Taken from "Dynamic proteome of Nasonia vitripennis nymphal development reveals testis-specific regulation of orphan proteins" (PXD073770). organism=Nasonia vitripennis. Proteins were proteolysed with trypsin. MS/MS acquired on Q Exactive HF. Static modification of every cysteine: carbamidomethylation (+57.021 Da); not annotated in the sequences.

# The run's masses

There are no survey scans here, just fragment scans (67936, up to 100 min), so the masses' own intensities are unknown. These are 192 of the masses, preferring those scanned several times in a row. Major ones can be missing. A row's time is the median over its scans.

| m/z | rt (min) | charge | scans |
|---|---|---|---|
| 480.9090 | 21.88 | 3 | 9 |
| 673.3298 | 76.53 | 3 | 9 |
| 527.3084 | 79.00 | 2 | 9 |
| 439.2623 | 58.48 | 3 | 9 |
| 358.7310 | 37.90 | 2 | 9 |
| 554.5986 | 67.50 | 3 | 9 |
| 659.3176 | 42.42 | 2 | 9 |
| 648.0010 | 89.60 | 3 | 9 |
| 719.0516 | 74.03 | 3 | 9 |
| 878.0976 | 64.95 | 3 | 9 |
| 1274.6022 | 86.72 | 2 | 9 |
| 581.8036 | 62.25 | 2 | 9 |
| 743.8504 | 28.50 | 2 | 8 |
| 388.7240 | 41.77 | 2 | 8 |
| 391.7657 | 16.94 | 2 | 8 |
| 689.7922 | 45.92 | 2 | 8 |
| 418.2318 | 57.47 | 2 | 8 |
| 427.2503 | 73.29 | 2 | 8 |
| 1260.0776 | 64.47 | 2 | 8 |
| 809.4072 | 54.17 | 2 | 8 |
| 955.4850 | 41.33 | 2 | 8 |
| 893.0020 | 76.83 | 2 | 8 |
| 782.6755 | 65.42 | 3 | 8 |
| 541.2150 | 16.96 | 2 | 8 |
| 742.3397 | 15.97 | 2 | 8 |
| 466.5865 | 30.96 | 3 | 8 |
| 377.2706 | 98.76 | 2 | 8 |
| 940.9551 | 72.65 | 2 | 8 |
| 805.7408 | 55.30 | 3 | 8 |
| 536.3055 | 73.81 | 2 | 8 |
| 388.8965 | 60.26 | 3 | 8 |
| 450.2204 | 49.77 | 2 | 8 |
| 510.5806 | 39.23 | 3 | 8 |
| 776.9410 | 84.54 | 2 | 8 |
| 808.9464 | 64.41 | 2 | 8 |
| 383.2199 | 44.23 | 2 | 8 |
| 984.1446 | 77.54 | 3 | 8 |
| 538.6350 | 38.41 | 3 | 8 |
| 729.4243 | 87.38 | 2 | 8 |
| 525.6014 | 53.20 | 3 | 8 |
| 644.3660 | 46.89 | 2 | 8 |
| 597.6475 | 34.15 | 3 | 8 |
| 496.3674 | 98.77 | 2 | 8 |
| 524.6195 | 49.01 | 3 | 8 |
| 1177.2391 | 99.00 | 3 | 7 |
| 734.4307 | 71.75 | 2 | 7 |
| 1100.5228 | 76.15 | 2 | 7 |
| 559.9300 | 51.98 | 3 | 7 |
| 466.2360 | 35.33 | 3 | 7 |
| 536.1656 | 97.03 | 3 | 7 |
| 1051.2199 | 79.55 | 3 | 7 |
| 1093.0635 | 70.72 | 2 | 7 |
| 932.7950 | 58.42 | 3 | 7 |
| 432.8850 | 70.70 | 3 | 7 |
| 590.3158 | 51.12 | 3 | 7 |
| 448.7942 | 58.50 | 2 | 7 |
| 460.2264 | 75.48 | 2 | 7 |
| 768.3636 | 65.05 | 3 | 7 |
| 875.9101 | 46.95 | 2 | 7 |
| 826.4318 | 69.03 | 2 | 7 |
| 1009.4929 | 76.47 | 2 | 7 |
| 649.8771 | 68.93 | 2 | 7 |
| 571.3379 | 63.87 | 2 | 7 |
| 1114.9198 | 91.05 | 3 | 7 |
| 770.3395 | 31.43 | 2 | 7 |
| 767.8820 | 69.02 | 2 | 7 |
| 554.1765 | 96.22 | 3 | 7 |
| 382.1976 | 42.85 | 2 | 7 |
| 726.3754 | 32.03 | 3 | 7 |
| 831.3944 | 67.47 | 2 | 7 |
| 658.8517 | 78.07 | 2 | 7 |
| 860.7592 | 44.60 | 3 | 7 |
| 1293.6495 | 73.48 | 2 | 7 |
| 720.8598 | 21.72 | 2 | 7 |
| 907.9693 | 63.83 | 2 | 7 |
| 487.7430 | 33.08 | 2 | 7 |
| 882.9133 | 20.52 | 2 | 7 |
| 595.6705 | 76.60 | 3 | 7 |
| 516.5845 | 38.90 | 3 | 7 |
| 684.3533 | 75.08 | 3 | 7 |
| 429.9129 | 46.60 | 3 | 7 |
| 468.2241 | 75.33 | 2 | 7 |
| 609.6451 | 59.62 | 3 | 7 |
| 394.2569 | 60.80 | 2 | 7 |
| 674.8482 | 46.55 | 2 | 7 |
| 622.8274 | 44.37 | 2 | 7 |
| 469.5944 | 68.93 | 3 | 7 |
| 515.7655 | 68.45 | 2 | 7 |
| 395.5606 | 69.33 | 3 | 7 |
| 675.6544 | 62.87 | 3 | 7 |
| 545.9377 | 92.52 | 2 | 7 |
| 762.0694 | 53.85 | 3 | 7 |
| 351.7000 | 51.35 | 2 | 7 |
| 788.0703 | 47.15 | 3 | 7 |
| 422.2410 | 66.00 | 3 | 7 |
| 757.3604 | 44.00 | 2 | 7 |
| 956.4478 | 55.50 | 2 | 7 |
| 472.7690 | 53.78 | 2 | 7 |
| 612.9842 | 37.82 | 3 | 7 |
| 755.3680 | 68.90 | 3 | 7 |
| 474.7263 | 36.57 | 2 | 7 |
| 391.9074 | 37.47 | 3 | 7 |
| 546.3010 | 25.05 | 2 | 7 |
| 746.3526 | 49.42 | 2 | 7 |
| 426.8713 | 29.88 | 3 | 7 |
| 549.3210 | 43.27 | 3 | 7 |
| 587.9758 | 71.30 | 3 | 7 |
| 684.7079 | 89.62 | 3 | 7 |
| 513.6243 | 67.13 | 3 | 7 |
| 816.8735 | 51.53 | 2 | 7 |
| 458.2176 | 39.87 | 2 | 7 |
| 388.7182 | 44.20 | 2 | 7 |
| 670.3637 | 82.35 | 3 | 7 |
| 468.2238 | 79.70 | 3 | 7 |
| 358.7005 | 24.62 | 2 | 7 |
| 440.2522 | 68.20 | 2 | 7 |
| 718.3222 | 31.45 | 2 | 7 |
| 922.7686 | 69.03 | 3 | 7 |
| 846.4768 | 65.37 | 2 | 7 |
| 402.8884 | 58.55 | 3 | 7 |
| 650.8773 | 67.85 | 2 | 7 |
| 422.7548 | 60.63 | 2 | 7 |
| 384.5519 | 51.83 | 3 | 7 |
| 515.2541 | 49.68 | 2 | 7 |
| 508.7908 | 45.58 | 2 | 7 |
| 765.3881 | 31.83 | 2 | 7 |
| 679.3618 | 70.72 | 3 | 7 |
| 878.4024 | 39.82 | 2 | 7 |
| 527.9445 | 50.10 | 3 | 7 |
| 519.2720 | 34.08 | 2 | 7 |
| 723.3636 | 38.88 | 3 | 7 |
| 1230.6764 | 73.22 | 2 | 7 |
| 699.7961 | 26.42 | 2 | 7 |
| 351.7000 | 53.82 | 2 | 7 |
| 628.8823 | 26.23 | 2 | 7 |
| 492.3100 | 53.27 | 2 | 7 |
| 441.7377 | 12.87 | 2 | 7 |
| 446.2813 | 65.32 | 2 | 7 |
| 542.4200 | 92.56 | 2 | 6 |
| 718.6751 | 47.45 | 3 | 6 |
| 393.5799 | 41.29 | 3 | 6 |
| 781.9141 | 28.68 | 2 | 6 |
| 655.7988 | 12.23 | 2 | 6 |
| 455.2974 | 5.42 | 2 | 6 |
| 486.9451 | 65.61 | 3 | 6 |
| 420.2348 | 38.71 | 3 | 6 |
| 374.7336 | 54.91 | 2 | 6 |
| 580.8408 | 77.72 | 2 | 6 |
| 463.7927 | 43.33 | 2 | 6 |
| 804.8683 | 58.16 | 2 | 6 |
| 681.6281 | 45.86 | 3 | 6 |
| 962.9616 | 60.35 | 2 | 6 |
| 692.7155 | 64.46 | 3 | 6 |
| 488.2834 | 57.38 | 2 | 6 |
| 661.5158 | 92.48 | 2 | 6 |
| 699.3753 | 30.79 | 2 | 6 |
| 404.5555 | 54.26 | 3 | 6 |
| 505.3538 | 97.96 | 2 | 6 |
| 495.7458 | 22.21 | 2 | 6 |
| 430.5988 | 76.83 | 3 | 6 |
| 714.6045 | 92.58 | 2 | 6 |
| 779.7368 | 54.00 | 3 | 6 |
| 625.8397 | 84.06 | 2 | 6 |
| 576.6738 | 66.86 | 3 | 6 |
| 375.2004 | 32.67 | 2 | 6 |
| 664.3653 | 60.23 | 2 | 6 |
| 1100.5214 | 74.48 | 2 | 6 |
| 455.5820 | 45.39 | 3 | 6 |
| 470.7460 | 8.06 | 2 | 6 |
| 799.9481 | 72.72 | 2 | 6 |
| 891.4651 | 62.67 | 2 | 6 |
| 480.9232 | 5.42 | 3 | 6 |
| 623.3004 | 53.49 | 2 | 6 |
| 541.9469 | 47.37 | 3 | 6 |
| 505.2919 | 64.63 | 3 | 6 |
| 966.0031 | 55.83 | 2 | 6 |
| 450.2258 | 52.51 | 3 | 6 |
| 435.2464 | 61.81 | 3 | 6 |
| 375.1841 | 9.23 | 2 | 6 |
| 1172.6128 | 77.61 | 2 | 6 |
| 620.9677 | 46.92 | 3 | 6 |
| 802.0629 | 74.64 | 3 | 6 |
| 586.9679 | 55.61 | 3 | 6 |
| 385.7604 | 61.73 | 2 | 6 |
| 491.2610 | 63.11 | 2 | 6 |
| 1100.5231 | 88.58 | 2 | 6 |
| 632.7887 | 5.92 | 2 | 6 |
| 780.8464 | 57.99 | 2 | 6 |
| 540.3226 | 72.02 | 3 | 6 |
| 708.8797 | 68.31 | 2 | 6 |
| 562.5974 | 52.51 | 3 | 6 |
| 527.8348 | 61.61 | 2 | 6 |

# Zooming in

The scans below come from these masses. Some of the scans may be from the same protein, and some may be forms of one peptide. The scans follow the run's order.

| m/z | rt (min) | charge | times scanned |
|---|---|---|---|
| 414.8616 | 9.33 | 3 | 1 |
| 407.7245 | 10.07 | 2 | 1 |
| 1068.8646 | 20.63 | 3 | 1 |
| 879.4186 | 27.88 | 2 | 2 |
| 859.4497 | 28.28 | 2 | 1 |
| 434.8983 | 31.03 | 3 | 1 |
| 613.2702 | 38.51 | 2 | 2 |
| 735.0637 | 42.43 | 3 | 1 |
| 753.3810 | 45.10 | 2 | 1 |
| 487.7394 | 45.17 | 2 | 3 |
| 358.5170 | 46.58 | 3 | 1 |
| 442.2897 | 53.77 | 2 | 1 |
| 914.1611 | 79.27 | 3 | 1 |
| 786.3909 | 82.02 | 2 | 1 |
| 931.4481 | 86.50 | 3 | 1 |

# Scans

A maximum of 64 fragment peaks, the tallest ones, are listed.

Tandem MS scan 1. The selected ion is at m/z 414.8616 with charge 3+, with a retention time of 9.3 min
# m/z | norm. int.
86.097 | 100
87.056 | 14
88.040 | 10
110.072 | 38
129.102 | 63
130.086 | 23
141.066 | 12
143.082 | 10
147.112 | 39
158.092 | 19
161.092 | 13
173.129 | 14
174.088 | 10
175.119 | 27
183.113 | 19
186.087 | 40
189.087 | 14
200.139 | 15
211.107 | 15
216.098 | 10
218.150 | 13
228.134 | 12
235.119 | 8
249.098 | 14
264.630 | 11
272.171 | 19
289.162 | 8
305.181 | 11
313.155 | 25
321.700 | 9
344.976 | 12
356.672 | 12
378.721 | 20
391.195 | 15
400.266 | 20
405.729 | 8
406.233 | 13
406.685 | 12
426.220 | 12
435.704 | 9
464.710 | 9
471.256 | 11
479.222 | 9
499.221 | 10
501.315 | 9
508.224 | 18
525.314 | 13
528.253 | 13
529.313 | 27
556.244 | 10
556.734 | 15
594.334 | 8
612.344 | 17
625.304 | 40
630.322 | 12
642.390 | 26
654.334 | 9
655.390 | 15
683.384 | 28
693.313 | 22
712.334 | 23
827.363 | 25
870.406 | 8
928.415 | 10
Possible identities:
1. LNSTDSPHTDR	0.99
From: Cystathionine beta-synthase (100115316, A0A7M7GAW2)
Identified fragments: 86.097 is Imm-L/I | 625.304 is y_5 | 110.072 is Imm-H | 175.119 is y_1 | 313.155 is y_5^2+ | 827.363 is y_7 | 712.334 is y_6 | 158.092 is y_1-NH3 | 508.224 is y_9^2+ | 556.734 is y_10-NH3^2+ | 391.195 is y_3 | 200.139 is a_2 | 211.107 is b_2-NH3 | 87.056 is Imm-N | 528.253 is y_4 | 228.134 is b_2 | 356.672 is y_6^2+ | 264.630 is y_4^2+ | 928.415 is y_8 | 88.040 is Imm-D | 499.221 is y_9-H2O^2+ | 556.244 is y_10-H2O^2+ | 464.710 is y_8^2+
Apparently also in the isolation window: SRAPISAK/2 at m/z 415.25, with 147.112 is y_1 | 218.150 is y_2 | 305.181 is y_3 | 525.314 is b_5 | 612.344 is b_6 | 683.384 is b_7

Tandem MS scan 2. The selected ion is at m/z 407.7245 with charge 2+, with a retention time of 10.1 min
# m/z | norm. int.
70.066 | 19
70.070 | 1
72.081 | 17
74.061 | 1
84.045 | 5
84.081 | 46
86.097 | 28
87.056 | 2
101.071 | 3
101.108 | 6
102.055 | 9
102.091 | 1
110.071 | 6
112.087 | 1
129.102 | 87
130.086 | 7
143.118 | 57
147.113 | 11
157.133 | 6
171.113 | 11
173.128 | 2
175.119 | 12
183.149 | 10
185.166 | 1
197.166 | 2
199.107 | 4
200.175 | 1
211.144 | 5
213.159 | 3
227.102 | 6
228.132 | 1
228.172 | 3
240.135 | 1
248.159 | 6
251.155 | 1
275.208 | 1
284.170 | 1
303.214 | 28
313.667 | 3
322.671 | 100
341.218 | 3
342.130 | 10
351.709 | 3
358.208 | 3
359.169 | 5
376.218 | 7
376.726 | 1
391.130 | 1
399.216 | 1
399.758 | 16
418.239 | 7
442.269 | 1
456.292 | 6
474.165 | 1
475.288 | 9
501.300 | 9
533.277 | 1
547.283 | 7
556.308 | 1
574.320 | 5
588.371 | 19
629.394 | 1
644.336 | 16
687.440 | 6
Possible identities:
1. GLPEDKR	0.98
From: Cystathionine beta-synthase (100115316, A0A7M7GAW2)
Identified fragments: 322.671 is y_5^2+ | 143.118 is a_2 | 84.081 is Imm-K-NH3 | 86.097 is Imm-L/I | 303.214 is y_2 | 70.066 is Imm-P | 644.336 is y_5 | 175.119 is y_1 | 171.113 is b_2 | 183.149 is int. LP-CO | 342.130 is int. PED | 102.055 is Imm-E | 418.239 is y_3 | 547.283 is y_4 | 227.102 is int. PE | 101.108 is Imm-K | 84.045 is Imm-E-H2O | 211.144 is int. LP | 199.107 is int. PE-CO | 313.667 is y_5-H2O^2+ | 112.087 is Imm-R-NH3
Apparently also in the isolation window: KVIVQTK/2 at m/z 408.27, with 147.113 is y_1 | 228.172 is b_2 | 248.159 is y_2 | 376.218 is y_3 | 475.288 is y_4 | 588.371 is y_5 | 687.440 is y_6

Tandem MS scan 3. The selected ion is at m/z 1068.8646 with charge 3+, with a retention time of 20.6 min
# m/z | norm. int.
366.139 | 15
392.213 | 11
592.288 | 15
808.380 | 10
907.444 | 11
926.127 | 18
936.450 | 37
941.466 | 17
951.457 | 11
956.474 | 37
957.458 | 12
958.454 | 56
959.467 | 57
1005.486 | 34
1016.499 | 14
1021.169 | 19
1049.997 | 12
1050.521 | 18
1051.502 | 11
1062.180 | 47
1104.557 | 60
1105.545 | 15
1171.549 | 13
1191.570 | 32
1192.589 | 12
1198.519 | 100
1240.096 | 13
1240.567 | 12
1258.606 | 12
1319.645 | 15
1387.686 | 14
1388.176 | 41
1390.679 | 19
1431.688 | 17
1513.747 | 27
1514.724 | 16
Possible identities: unknown

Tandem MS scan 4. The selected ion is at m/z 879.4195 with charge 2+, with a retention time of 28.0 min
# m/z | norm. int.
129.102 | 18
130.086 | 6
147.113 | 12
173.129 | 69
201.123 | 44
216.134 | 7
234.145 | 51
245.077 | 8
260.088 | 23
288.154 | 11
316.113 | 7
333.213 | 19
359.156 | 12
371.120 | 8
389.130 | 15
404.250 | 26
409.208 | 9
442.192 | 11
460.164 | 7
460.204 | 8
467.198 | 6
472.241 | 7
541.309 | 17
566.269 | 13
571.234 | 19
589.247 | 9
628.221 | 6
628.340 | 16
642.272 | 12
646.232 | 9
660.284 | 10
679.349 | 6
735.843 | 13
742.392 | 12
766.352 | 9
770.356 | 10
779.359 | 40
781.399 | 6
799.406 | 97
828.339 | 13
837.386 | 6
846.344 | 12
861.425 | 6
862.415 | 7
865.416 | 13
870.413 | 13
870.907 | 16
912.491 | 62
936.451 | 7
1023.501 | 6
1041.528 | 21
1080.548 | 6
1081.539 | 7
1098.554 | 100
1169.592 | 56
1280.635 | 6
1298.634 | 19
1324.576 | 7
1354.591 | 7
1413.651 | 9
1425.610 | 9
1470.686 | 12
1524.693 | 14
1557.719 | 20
Possible identities:
1. SLSGDEAGEIGNSHAVSK	0.99
From: a variant or close relative of Calcium-transporting ATPase (A0A7M7Q154)
Identified fragments: 1098.554 is y_11 | 799.406 is y_8 | 173.129 is a_2 | 912.491 is y_9 | 1169.592 is y_12 | 234.145 is y_2 | 201.123 is b_2 | 779.359 is y_16^2+ | 404.250 is y_4 | 260.088 is int. SGD | 1041.528 is y_10 | 1557.719 is y_16 | 571.234 is b_6-H2O | 1298.634 is y_13 | 333.213 is y_3 | 129.102 is y_1-H2O | 541.309 is y_5 | 628.340 is y_6 | 870.907 is parent-NH3^2+ | 389.130 is int. SGDE | 1524.693 is b_16 | 828.339 is b_9-H2O | 870.413 is parent-H2O^2+ | 735.843 is y_15^2+ | 642.272 is b_7-H2O | 147.113 is y_1 | 1470.686 is y_15 | 846.344 is b_9 | 288.154 is b_3 | 442.192 is b_5-H2O | 660.284 is b_7 | 770.356 is y_16-H2O^2+ | 1413.651 is y_14 | 589.247 is b_6 | 245.077 is int. DE | 460.204 is b_5 | 316.113 is int. DEA | 1354.591 is b_14 | 216.134 is y_2-H2O | 130.086 is y_1-NH3 | 781.399 is y_8-H2O | 1080.548 is y_11-H2O

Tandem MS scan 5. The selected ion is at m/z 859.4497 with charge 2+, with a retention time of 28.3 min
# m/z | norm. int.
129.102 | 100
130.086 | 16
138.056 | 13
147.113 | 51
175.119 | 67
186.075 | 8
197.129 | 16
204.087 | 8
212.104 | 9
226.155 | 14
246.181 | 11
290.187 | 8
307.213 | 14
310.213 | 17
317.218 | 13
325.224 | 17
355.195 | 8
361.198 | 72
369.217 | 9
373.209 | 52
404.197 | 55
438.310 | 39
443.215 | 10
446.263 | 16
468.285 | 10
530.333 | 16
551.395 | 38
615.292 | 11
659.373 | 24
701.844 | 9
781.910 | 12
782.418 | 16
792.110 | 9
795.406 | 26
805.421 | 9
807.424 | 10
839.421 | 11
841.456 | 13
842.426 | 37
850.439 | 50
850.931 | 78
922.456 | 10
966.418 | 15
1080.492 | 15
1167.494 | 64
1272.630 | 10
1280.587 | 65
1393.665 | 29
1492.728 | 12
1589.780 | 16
Possible identities:
1. KPVILSNGSTCDEAVK	0.90
From: Cystathionine beta-synthase (100115316, A0A7M7GAW2)
Identified fragments: 129.102 is y_1-H2O | 850.931 is parent-NH3^2+ | 1280.587 is y_12 | 1167.494 is y_11 | 147.113 is y_1 | 850.439 is parent-H2O^2+ | 438.310 is b_4 | 551.395 is b_5 | 1393.665 is y_13 | 795.406 is y_15^2+ | 325.224 is b_3 | 310.213 is int. PVI | 1589.780 is y_15 | 446.263 is y_4 | 197.129 is int. PV | 130.086 is y_1-NH3 | 966.418 is y_9 | 307.213 is b_3-H2O | 226.155 is b_2 | 317.218 is y_3 | 1492.728 is y_14 | 246.181 is y_2 | 1272.630 is b_12

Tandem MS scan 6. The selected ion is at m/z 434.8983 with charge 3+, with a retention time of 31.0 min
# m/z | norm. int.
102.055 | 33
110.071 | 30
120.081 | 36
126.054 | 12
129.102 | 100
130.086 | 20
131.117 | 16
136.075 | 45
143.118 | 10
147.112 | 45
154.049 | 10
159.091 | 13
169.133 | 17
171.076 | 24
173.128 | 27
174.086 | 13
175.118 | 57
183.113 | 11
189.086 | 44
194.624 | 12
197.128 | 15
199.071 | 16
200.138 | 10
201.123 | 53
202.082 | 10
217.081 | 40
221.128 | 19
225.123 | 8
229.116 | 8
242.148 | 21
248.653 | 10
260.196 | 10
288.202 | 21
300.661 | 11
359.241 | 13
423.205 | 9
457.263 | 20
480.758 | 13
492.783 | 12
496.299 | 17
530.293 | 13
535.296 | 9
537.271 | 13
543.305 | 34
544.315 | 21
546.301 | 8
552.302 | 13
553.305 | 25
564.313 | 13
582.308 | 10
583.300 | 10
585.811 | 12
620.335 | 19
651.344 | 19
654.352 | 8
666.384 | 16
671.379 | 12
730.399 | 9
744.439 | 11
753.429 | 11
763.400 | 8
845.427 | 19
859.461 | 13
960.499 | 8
Possible identities:
1. TKDIDSFHLAR	0.99
From: Cystathionine beta-synthase (100115316, A0A7M7GAW2)
Identified fragments: 175.118 is y_1 | 120.081 is Imm-F | 110.071 is Imm-H | 845.427 is y_7 | 496.299 is y_4 | 537.271 is y_9^2+ | 359.241 is y_3 | 248.653 is y_4^2+ | 730.399 is y_6

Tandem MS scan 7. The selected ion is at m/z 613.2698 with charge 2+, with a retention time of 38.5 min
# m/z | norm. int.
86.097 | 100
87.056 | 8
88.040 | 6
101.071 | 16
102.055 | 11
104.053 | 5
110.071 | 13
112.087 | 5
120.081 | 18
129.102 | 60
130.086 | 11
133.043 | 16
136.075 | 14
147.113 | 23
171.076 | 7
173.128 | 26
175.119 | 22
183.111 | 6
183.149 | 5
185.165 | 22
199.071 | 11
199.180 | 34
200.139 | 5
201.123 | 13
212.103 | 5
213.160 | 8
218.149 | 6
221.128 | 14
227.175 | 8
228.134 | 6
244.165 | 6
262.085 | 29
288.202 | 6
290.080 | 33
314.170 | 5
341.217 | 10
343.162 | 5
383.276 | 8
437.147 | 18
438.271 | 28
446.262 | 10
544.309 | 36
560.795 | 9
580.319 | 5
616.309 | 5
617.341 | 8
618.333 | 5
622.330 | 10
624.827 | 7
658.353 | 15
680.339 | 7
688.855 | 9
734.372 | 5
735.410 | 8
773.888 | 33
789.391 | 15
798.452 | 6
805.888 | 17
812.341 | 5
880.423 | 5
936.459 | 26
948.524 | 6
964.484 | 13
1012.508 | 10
Possible identities:
1. CEFMNPGGSVK	0.99
From: Cystathionine beta-synthase (100115316, A0A7M7GAW2)
Identified fragments: 129.102 is y_1-H2O | 544.309 is y_6 | 290.080 is b_2 | 262.085 is a_2 | 936.459 is y_9 | 147.113 is y_1 | 437.147 is b_3 | 120.081 is Imm-F | 133.043 is a_1 | 789.391 is y_8 | 658.353 is y_7 | 130.086 is y_1-NH3 | 102.055 is Imm-E | 87.056 is Imm-N | 104.053 is Imm-M | 212.103 is int. PGG

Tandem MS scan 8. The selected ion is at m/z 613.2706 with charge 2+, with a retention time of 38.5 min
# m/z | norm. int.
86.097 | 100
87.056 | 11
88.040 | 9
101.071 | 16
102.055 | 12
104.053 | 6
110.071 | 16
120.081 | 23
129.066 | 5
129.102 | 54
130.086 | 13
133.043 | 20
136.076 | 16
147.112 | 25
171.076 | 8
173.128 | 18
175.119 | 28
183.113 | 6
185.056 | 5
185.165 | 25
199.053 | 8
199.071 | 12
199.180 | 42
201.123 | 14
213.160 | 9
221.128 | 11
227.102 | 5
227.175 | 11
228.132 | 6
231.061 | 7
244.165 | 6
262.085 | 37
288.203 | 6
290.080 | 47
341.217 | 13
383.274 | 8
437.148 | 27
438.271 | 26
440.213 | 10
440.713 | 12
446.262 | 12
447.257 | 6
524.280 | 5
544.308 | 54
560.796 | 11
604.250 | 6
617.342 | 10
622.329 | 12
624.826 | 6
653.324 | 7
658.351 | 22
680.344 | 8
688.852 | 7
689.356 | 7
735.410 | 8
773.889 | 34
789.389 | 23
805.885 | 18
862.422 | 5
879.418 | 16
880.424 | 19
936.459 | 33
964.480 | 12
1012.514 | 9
Same precursor as scan 7 and at about the same time. Shared peaks include that scan's b_2, b_3, y_1, y_6, y_7, y_8 and y_9.
Possible identities:
1. CEFMNPGGSVK	0.99
From: Cystathionine beta-synthase (100115316, A0A7M7GAW2)
Identified fragments: 129.102 is y_1-H2O | 544.308 is y_6 | 290.080 is b_2 | 262.085 is a_2 | 936.459 is y_9 | 437.148 is b_3 | 147.112 is y_1 | 120.081 is Imm-F | 789.389 is y_8 | 658.351 is y_7 | 133.043 is a_1 | 130.086 is y_1-NH3 | 102.055 is Imm-E | 87.056 is Imm-N | 104.053 is Imm-M | 447.257 is y_5

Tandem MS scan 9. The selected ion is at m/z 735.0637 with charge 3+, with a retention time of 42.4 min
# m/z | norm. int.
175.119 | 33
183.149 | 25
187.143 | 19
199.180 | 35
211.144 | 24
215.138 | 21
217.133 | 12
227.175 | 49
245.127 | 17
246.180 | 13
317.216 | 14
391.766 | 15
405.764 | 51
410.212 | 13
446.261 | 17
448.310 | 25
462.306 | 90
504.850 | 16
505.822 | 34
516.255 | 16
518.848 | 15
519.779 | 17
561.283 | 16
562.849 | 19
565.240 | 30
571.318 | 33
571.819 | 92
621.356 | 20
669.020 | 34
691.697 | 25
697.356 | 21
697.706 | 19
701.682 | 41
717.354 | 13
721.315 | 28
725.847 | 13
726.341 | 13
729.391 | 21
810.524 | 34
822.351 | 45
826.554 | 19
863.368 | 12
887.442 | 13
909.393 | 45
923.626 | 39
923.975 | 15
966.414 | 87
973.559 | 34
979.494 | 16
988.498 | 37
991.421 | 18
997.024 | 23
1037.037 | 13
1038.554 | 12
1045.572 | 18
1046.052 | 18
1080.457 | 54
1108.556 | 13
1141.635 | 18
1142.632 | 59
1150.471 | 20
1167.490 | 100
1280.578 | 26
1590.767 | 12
Relative to scan 5, this peptide measures about 485.28 Da heavier. The peaks in common include that scan's y_2, y_3, y_4, y_9, y_11 and y_12. Moved by the same mass: that scan's b_3 to 810.524 (b_7 here).
Possible identities:
1. IPFKKPVILSNGSTCDEAVK	0.99
From: Cystathionine beta-synthase (100115316, A0A7M7GAW2)
Identified fragments: 1167.490 is y_11 | 462.306 is b_8^2+ | 966.414 is y_9 | 1080.457 is y_10 | 405.764 is b_7^2+ | 227.175 is int. IL | 909.393 is y_8 | 988.498 is y_18-NH3^2+ | 199.180 is int. IL-CO | 810.524 is b_7 | 721.315 is y_6 | 1280.578 is y_12 | 183.149 is a_2 | 211.144 is b_2 | 997.024 is y_18^2+ | 729.391 is parent-NH3^3+ | 1150.471 is y_11-NH3 | 446.261 is y_4 | 245.127 is int. PF | 561.283 is y_5 | 979.494 is b_18^2+ | 518.848 is b_9^2+ | 317.216 is y_3 | 1037.037 is y_19-NH3^2+ | 246.180 is y_2 | 217.133 is int. PF-CO

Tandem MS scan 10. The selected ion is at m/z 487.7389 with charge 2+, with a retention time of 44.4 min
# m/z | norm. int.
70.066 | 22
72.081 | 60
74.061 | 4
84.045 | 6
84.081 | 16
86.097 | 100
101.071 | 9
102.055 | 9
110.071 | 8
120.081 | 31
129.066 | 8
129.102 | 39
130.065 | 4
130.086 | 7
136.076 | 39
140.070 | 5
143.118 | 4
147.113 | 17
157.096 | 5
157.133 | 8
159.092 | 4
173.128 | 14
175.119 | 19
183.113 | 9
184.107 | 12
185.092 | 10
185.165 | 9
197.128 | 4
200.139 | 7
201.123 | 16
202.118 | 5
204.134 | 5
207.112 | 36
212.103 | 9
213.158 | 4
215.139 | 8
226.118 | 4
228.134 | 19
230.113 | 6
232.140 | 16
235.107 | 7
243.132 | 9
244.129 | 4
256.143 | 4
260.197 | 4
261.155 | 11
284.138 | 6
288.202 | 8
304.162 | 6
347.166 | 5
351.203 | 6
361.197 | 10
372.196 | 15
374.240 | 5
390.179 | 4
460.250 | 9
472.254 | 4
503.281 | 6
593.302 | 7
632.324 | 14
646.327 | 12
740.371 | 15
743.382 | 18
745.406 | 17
Possible identities:
1. AYFNQFGK	0.99
From: RRM domain-containing protein (100123736, A0A7M7GCI3)
Identified fragments: 129.102 is y_1-H2O | 136.076 is Imm-Y | 207.112 is a_2 | 120.081 is Imm-F | 147.113 is y_1 | 84.081 is Imm-K-NH3 | 740.371 is y_6 | 101.071 is Imm-Q | 593.302 is y_5 | 235.107 is b_2 | 130.086 is y_1-NH3 | 351.203 is y_3 | 84.045 is Imm-Q-NH3 | 204.134 is y_2 | 390.179 is int. FNQ
Apparently also in the isolation window: QTPWLDGR/2 at m/z 486.75, with 175.119 is y_1 | 230.113 is b_2 | 232.140 is y_2 | 347.166 is y_3 | 460.250 is y_4 | 646.327 is y_5 | 743.382 is y_6

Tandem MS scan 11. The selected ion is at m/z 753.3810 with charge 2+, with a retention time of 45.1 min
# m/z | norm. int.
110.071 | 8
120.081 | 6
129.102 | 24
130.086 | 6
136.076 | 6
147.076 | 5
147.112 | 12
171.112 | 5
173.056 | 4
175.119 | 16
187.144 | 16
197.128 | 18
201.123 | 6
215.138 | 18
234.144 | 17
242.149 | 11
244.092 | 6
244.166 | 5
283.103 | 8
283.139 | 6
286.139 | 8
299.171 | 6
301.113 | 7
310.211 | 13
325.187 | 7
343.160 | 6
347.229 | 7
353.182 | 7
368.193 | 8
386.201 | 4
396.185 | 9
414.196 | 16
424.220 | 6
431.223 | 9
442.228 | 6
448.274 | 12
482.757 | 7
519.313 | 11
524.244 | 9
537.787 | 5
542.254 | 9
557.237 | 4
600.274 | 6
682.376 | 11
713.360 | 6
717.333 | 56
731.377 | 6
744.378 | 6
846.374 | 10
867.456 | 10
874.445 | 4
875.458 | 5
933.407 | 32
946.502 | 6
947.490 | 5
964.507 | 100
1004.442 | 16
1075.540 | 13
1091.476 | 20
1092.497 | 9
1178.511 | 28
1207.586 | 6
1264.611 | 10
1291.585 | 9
Possible identities:
1. AGLGDQPGQYATLSK	0.99
From: Protein tweety homolog (A0A7M7QV58)
Identified fragments: 964.507 is y_9 | 129.102 is y_1-H2O | 234.144 is y_2 | 414.196 is b_5 | 1075.540 is y_10-NH3 | 448.274 is y_4 | 147.112 is y_1 | 682.376 is y_6 | 519.313 is y_5 | 242.149 is b_3 | 867.456 is y_8 | 1264.611 is y_12 | 542.254 is b_6 | 524.244 is b_6-H2O | 396.185 is b_5-H2O | 286.139 is int. LGD | 347.229 is y_3 | 482.757 is y_9^2+ | 301.113 is int. GDQ | 343.160 is int. GLGD | 136.076 is Imm-Y | 744.378 is parent-H2O^2+ | 130.086 is y_1-NH3 | 201.123 is int. LS | 299.171 is b_4 | 244.092 is int. DQ | 946.502 is y_9-H2O | 1207.586 is y_11 | 283.139 is int. QPG | 537.787 is y_10-H2O^2+ | 171.112 is int. GL | 947.490 is y_9-NH3 | 386.201 is a_5 | 173.056 is int. GD
Apparently also in the isolation window: ITLSSASEPAGAMDR/2 at m/z 753.37, with 175.119 is y_1 | 215.138 is b_2 | 717.333 is y_7 | 846.374 is y_8 | 933.407 is y_9 | 1004.442 is y_10 | 1091.476 is y_11 | 1178.511 is y_12 | 1291.585 is y_13

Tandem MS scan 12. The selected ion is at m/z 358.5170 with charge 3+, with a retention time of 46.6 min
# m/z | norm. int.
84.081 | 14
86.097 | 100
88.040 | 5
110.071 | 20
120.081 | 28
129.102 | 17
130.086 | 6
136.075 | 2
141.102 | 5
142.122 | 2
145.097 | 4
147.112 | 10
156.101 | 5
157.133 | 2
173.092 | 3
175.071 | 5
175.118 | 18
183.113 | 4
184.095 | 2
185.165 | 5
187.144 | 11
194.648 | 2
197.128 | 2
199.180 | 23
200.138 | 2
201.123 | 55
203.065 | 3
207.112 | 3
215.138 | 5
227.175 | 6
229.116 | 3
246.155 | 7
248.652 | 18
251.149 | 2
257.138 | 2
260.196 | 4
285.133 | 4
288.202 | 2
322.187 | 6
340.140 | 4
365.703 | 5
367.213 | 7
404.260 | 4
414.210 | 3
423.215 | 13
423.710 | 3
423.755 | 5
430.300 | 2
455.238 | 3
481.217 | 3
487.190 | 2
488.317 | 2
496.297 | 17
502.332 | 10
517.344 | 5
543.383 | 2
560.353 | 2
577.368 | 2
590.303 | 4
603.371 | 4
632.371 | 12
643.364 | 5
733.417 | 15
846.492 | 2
Compared with scan 6, this peptide measures about 229.14 Da lighter. Shared peaks include scan 6's y_1, y_4 and y_4^2+.
Possible identities:
1. DIDSFHLAR	0.99
From: Cystathionine beta-synthase (100115316, A0A7M7GAW2)
Identified fragments: 86.097 is Imm-L/I | 201.123 is a_2 | 120.081 is Imm-F | 110.071 is Imm-H | 175.118 is y_1 | 248.652 is y_4^2+ | 496.297 is y_4 | 423.215 is y_7^2+ | 246.155 is y_2 | 322.187 is y_5^2+ | 175.071 is int. DS-CO | 365.703 is y_6^2+ | 88.040 is a_1 | 643.364 is y_5 | 285.133 is int. FH | 229.116 is b_2 | 203.065 is int. DS | 414.210 is y_7-H2O^2+ | 487.190 is int. DSFH | 251.149 is int. HL | 257.138 is int. FH-CO
Apparently also in the isolation window: IILTDLTKR/3 at m/z 358.23, with 227.175 is b_2 | 404.260 is y_3 | 517.344 is y_4 | 632.371 is y_5 | 733.417 is y_6

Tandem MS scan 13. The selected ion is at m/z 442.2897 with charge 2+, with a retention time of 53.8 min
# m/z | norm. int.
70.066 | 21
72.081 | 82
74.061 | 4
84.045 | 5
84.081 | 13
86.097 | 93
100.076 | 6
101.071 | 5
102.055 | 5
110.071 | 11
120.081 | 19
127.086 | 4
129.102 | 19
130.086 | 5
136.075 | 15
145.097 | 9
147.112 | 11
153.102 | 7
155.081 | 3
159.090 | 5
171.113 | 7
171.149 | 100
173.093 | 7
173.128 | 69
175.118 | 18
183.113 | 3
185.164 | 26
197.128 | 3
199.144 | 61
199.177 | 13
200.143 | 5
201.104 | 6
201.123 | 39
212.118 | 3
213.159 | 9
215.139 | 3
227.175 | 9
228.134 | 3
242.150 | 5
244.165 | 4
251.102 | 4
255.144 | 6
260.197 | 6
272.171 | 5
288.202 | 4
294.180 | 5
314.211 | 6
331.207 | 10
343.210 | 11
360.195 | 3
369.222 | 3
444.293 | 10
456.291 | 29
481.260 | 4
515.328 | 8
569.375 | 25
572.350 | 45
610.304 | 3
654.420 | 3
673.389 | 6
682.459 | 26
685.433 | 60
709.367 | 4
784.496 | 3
Possible identities:
1. VVLGALGVR	0.99
From: RRM domain-containing protein (100123736, A0A7M7GCI3)
Identified fragments: 171.149 is a_2 | 86.097 is Imm-L/I | 72.081 is Imm-V | 199.144 is b_2 | 685.433 is y_7 | 572.350 is y_6 | 185.164 is int. VL-CO | 175.118 is y_1 | 444.293 is y_4 | 331.207 is y_3 | 213.159 is int. VL | 515.328 is y_5 | 171.113 is int. LG | 242.150 is int. LGA | 784.496 is y_8

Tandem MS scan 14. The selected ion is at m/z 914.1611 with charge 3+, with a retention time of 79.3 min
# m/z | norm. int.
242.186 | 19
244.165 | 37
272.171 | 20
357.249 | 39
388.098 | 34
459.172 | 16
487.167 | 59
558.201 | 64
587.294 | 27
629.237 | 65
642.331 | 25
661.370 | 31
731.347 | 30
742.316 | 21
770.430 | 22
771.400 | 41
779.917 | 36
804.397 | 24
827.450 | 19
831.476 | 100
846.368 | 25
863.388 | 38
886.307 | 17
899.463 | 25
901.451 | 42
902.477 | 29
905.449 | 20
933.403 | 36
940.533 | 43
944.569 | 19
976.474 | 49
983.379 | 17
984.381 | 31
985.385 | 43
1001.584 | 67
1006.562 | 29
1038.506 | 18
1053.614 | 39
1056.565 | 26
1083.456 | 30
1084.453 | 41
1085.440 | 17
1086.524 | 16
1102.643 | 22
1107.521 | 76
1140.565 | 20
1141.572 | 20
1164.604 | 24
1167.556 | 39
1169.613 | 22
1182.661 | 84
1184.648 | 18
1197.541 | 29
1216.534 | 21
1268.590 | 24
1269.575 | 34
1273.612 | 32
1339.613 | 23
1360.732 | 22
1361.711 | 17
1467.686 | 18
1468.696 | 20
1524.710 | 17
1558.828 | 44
Possible identities:
1. GILKPGCTLIEPTSGNTGIGLAMAAAVK	0.90
From: Cystathionine beta-synthase (100115316, A0A7M7GAW2)
Identified fragments: 831.476 is y_9 | 1182.661 is b_11 | 1001.584 is y_11 | 1558.828 is y_17 | 940.533 is b_9 | 771.400 is y_17-NH3^2+ | 1053.614 is b_10 | 779.917 is y_17^2+ | 661.370 is y_7 | 642.331 is int. PGCTLI | 1360.732 is y_15 | 1102.643 is y_12 | 827.450 is b_8 | 944.569 is y_10

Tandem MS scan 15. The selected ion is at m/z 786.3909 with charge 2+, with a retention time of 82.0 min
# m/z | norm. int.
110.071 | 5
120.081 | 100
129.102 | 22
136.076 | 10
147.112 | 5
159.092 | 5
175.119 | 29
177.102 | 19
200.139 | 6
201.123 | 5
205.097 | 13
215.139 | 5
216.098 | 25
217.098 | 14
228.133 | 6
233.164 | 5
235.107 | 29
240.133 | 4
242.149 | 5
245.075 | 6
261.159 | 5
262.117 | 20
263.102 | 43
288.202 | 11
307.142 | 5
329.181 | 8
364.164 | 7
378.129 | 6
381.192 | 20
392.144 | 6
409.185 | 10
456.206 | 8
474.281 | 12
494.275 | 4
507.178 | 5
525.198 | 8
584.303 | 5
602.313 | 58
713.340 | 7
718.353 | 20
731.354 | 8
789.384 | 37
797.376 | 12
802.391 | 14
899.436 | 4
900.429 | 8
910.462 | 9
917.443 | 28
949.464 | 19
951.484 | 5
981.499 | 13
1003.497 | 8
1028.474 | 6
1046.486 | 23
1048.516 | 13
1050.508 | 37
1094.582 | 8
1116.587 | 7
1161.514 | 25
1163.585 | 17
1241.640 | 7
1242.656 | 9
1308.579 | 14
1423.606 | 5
Possible identities:
1. GFGFITFAEPGSVDK	0.99
From: RRM domain-containing protein (100123736, A0A7M7GCI3)
Identified fragments: 120.081 is Imm-F | 602.313 is y_6 | 1050.508 is y_10 | 129.102 is y_1-H2O | 381.192 is a_4 | 262.117 is b_3 | 177.102 is a_2 | 949.464 is y_9 | 1163.585 is y_11 | 802.391 is y_8 | 205.097 is b_2 | 409.185 is b_4 | 456.206 is int. PGSVD | 731.354 is y_7 | 713.340 is y_7-H2O | 147.112 is y_1 | 584.303 is y_6-H2O
Apparently also in the isolation window: FDFDEQADEWLR/2 at m/z 785.84, with 175.119 is y_1 | 263.102 is b_2 | 288.202 is y_2 | 474.281 is y_3 | 525.198 is b_4 | 718.353 is y_5 | 789.384 is y_6 | 917.443 is y_7 | 1046.486 is y_8 | 1161.514 is y_9 | 1308.579 is y_10 | 1423.606 is y_11

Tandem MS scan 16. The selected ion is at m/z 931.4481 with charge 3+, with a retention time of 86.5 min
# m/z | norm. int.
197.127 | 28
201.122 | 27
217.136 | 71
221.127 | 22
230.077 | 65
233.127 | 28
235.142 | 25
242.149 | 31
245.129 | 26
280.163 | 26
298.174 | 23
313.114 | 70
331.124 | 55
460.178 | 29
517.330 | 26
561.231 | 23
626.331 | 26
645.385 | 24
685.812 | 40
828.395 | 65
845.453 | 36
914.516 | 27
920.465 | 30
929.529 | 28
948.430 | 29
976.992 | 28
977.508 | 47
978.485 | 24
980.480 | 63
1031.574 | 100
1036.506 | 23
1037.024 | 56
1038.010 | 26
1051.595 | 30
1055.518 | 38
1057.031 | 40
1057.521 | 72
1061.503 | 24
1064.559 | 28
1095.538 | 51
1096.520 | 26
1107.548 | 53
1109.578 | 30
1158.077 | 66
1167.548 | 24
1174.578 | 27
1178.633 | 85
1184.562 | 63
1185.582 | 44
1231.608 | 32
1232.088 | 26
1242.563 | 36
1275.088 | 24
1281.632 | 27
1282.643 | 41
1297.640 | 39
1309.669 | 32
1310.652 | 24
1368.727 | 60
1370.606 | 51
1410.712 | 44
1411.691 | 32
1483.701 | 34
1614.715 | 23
Possible identities:
1. DNTFTTCLQEDVSTEHWLNQLLK	0.90
From: CCR4-NOT transcription complex subunit 9 (A0A7M7PV52)
Identified fragments: 313.114 is b_3-H2O | 1158.077 is y_19^2+ | 230.077 is b_2 | 1368.727 is y_11 | 331.124 is b_3 | 1107.548 is y_18^2+ | 1057.031 is y_17^2+ | 1231.608 is y_20^2+ | 920.465 is y_15^2+ | 1051.595 is y_8 | 460.178 is b_4-H2O | 976.992 is y_16^2+ | 561.231 is b_5-H2O
Apparently also in the isolation window: AGIEDIEVHDYQLMFGTDIQLGLSK/3 at m/z 931.46, with 242.149 is b_3 | 1031.574 is y_10 | 1178.633 is y_11 | 1242.563 is b_11 | 1483.701 is b_13

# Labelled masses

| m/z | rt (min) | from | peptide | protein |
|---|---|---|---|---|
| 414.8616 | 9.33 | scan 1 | LNSTDSPHTDR | Cystathionine beta-synthase (A0A7M7GAW2) |
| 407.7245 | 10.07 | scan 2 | GLPEDKR | Cystathionine beta-synthase (A0A7M7GAW2) |
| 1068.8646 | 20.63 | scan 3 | not assigned | - |
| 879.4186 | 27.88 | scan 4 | SLSGDEAGEIGNSHAVSK | a variant or close relative of Calcium-transporting ATPase (A0A7M7Q154) |
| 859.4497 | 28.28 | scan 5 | KPVILSNGSTCDEAVK | Cystathionine beta-synthase (A0A7M7GAW2) |
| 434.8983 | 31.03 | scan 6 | TKDIDSFHLAR | Cystathionine beta-synthase (A0A7M7GAW2) |
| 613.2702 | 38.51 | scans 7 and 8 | CEFMNPGGSVK | Cystathionine beta-synthase (A0A7M7GAW2) |
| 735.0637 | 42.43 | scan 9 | IPFKKPVILSNGSTCDEAVK | Cystathionine beta-synthase (A0A7M7GAW2) |
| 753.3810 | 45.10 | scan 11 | AGLGDQPGQYATLSK | Protein tweety homolog (A0A7M7QV58) |
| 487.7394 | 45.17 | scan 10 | AYFNQFGK | RRM domain-containing protein (A0A7M7GCI3) |
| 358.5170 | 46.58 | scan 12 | DIDSFHLAR | Cystathionine beta-synthase (A0A7M7GAW2) |
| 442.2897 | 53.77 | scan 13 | VVLGALGVR | RRM domain-containing protein (A0A7M7GCI3) |
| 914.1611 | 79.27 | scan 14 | GILKPGCTLIEPTSGNTGIGLAMAAAVK | Cystathionine beta-synthase (A0A7M7GAW2) |
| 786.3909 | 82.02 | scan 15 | GFGFITFAEPGSVDK | RRM domain-containing protein (A0A7M7GCI3) |
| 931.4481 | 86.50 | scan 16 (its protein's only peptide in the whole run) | DNTFTTCLQEDVSTEHWLNQLLK | CCR4-NOT transcription complex subunit 9 (A0A7M7PV52) (rests on one peptide) |

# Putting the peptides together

- Scans 1, 2, 5, 6, 7, 8, 9, 12 and 14: 8 peptides of Cystathionine beta-synthase (100115316, A0A7M7GAW2). These scans cover residues 18-28, 70-80, 95-122, 287-297, 324-330 and 378-397 of its 499 residues.
- Scans 10, 13 and 15: 3 peptides of RRM domain-containing protein (100123736, A0A7M7GCI3). These scans cover residues 118-132, 182-189 and 256-264 of its 416 residues.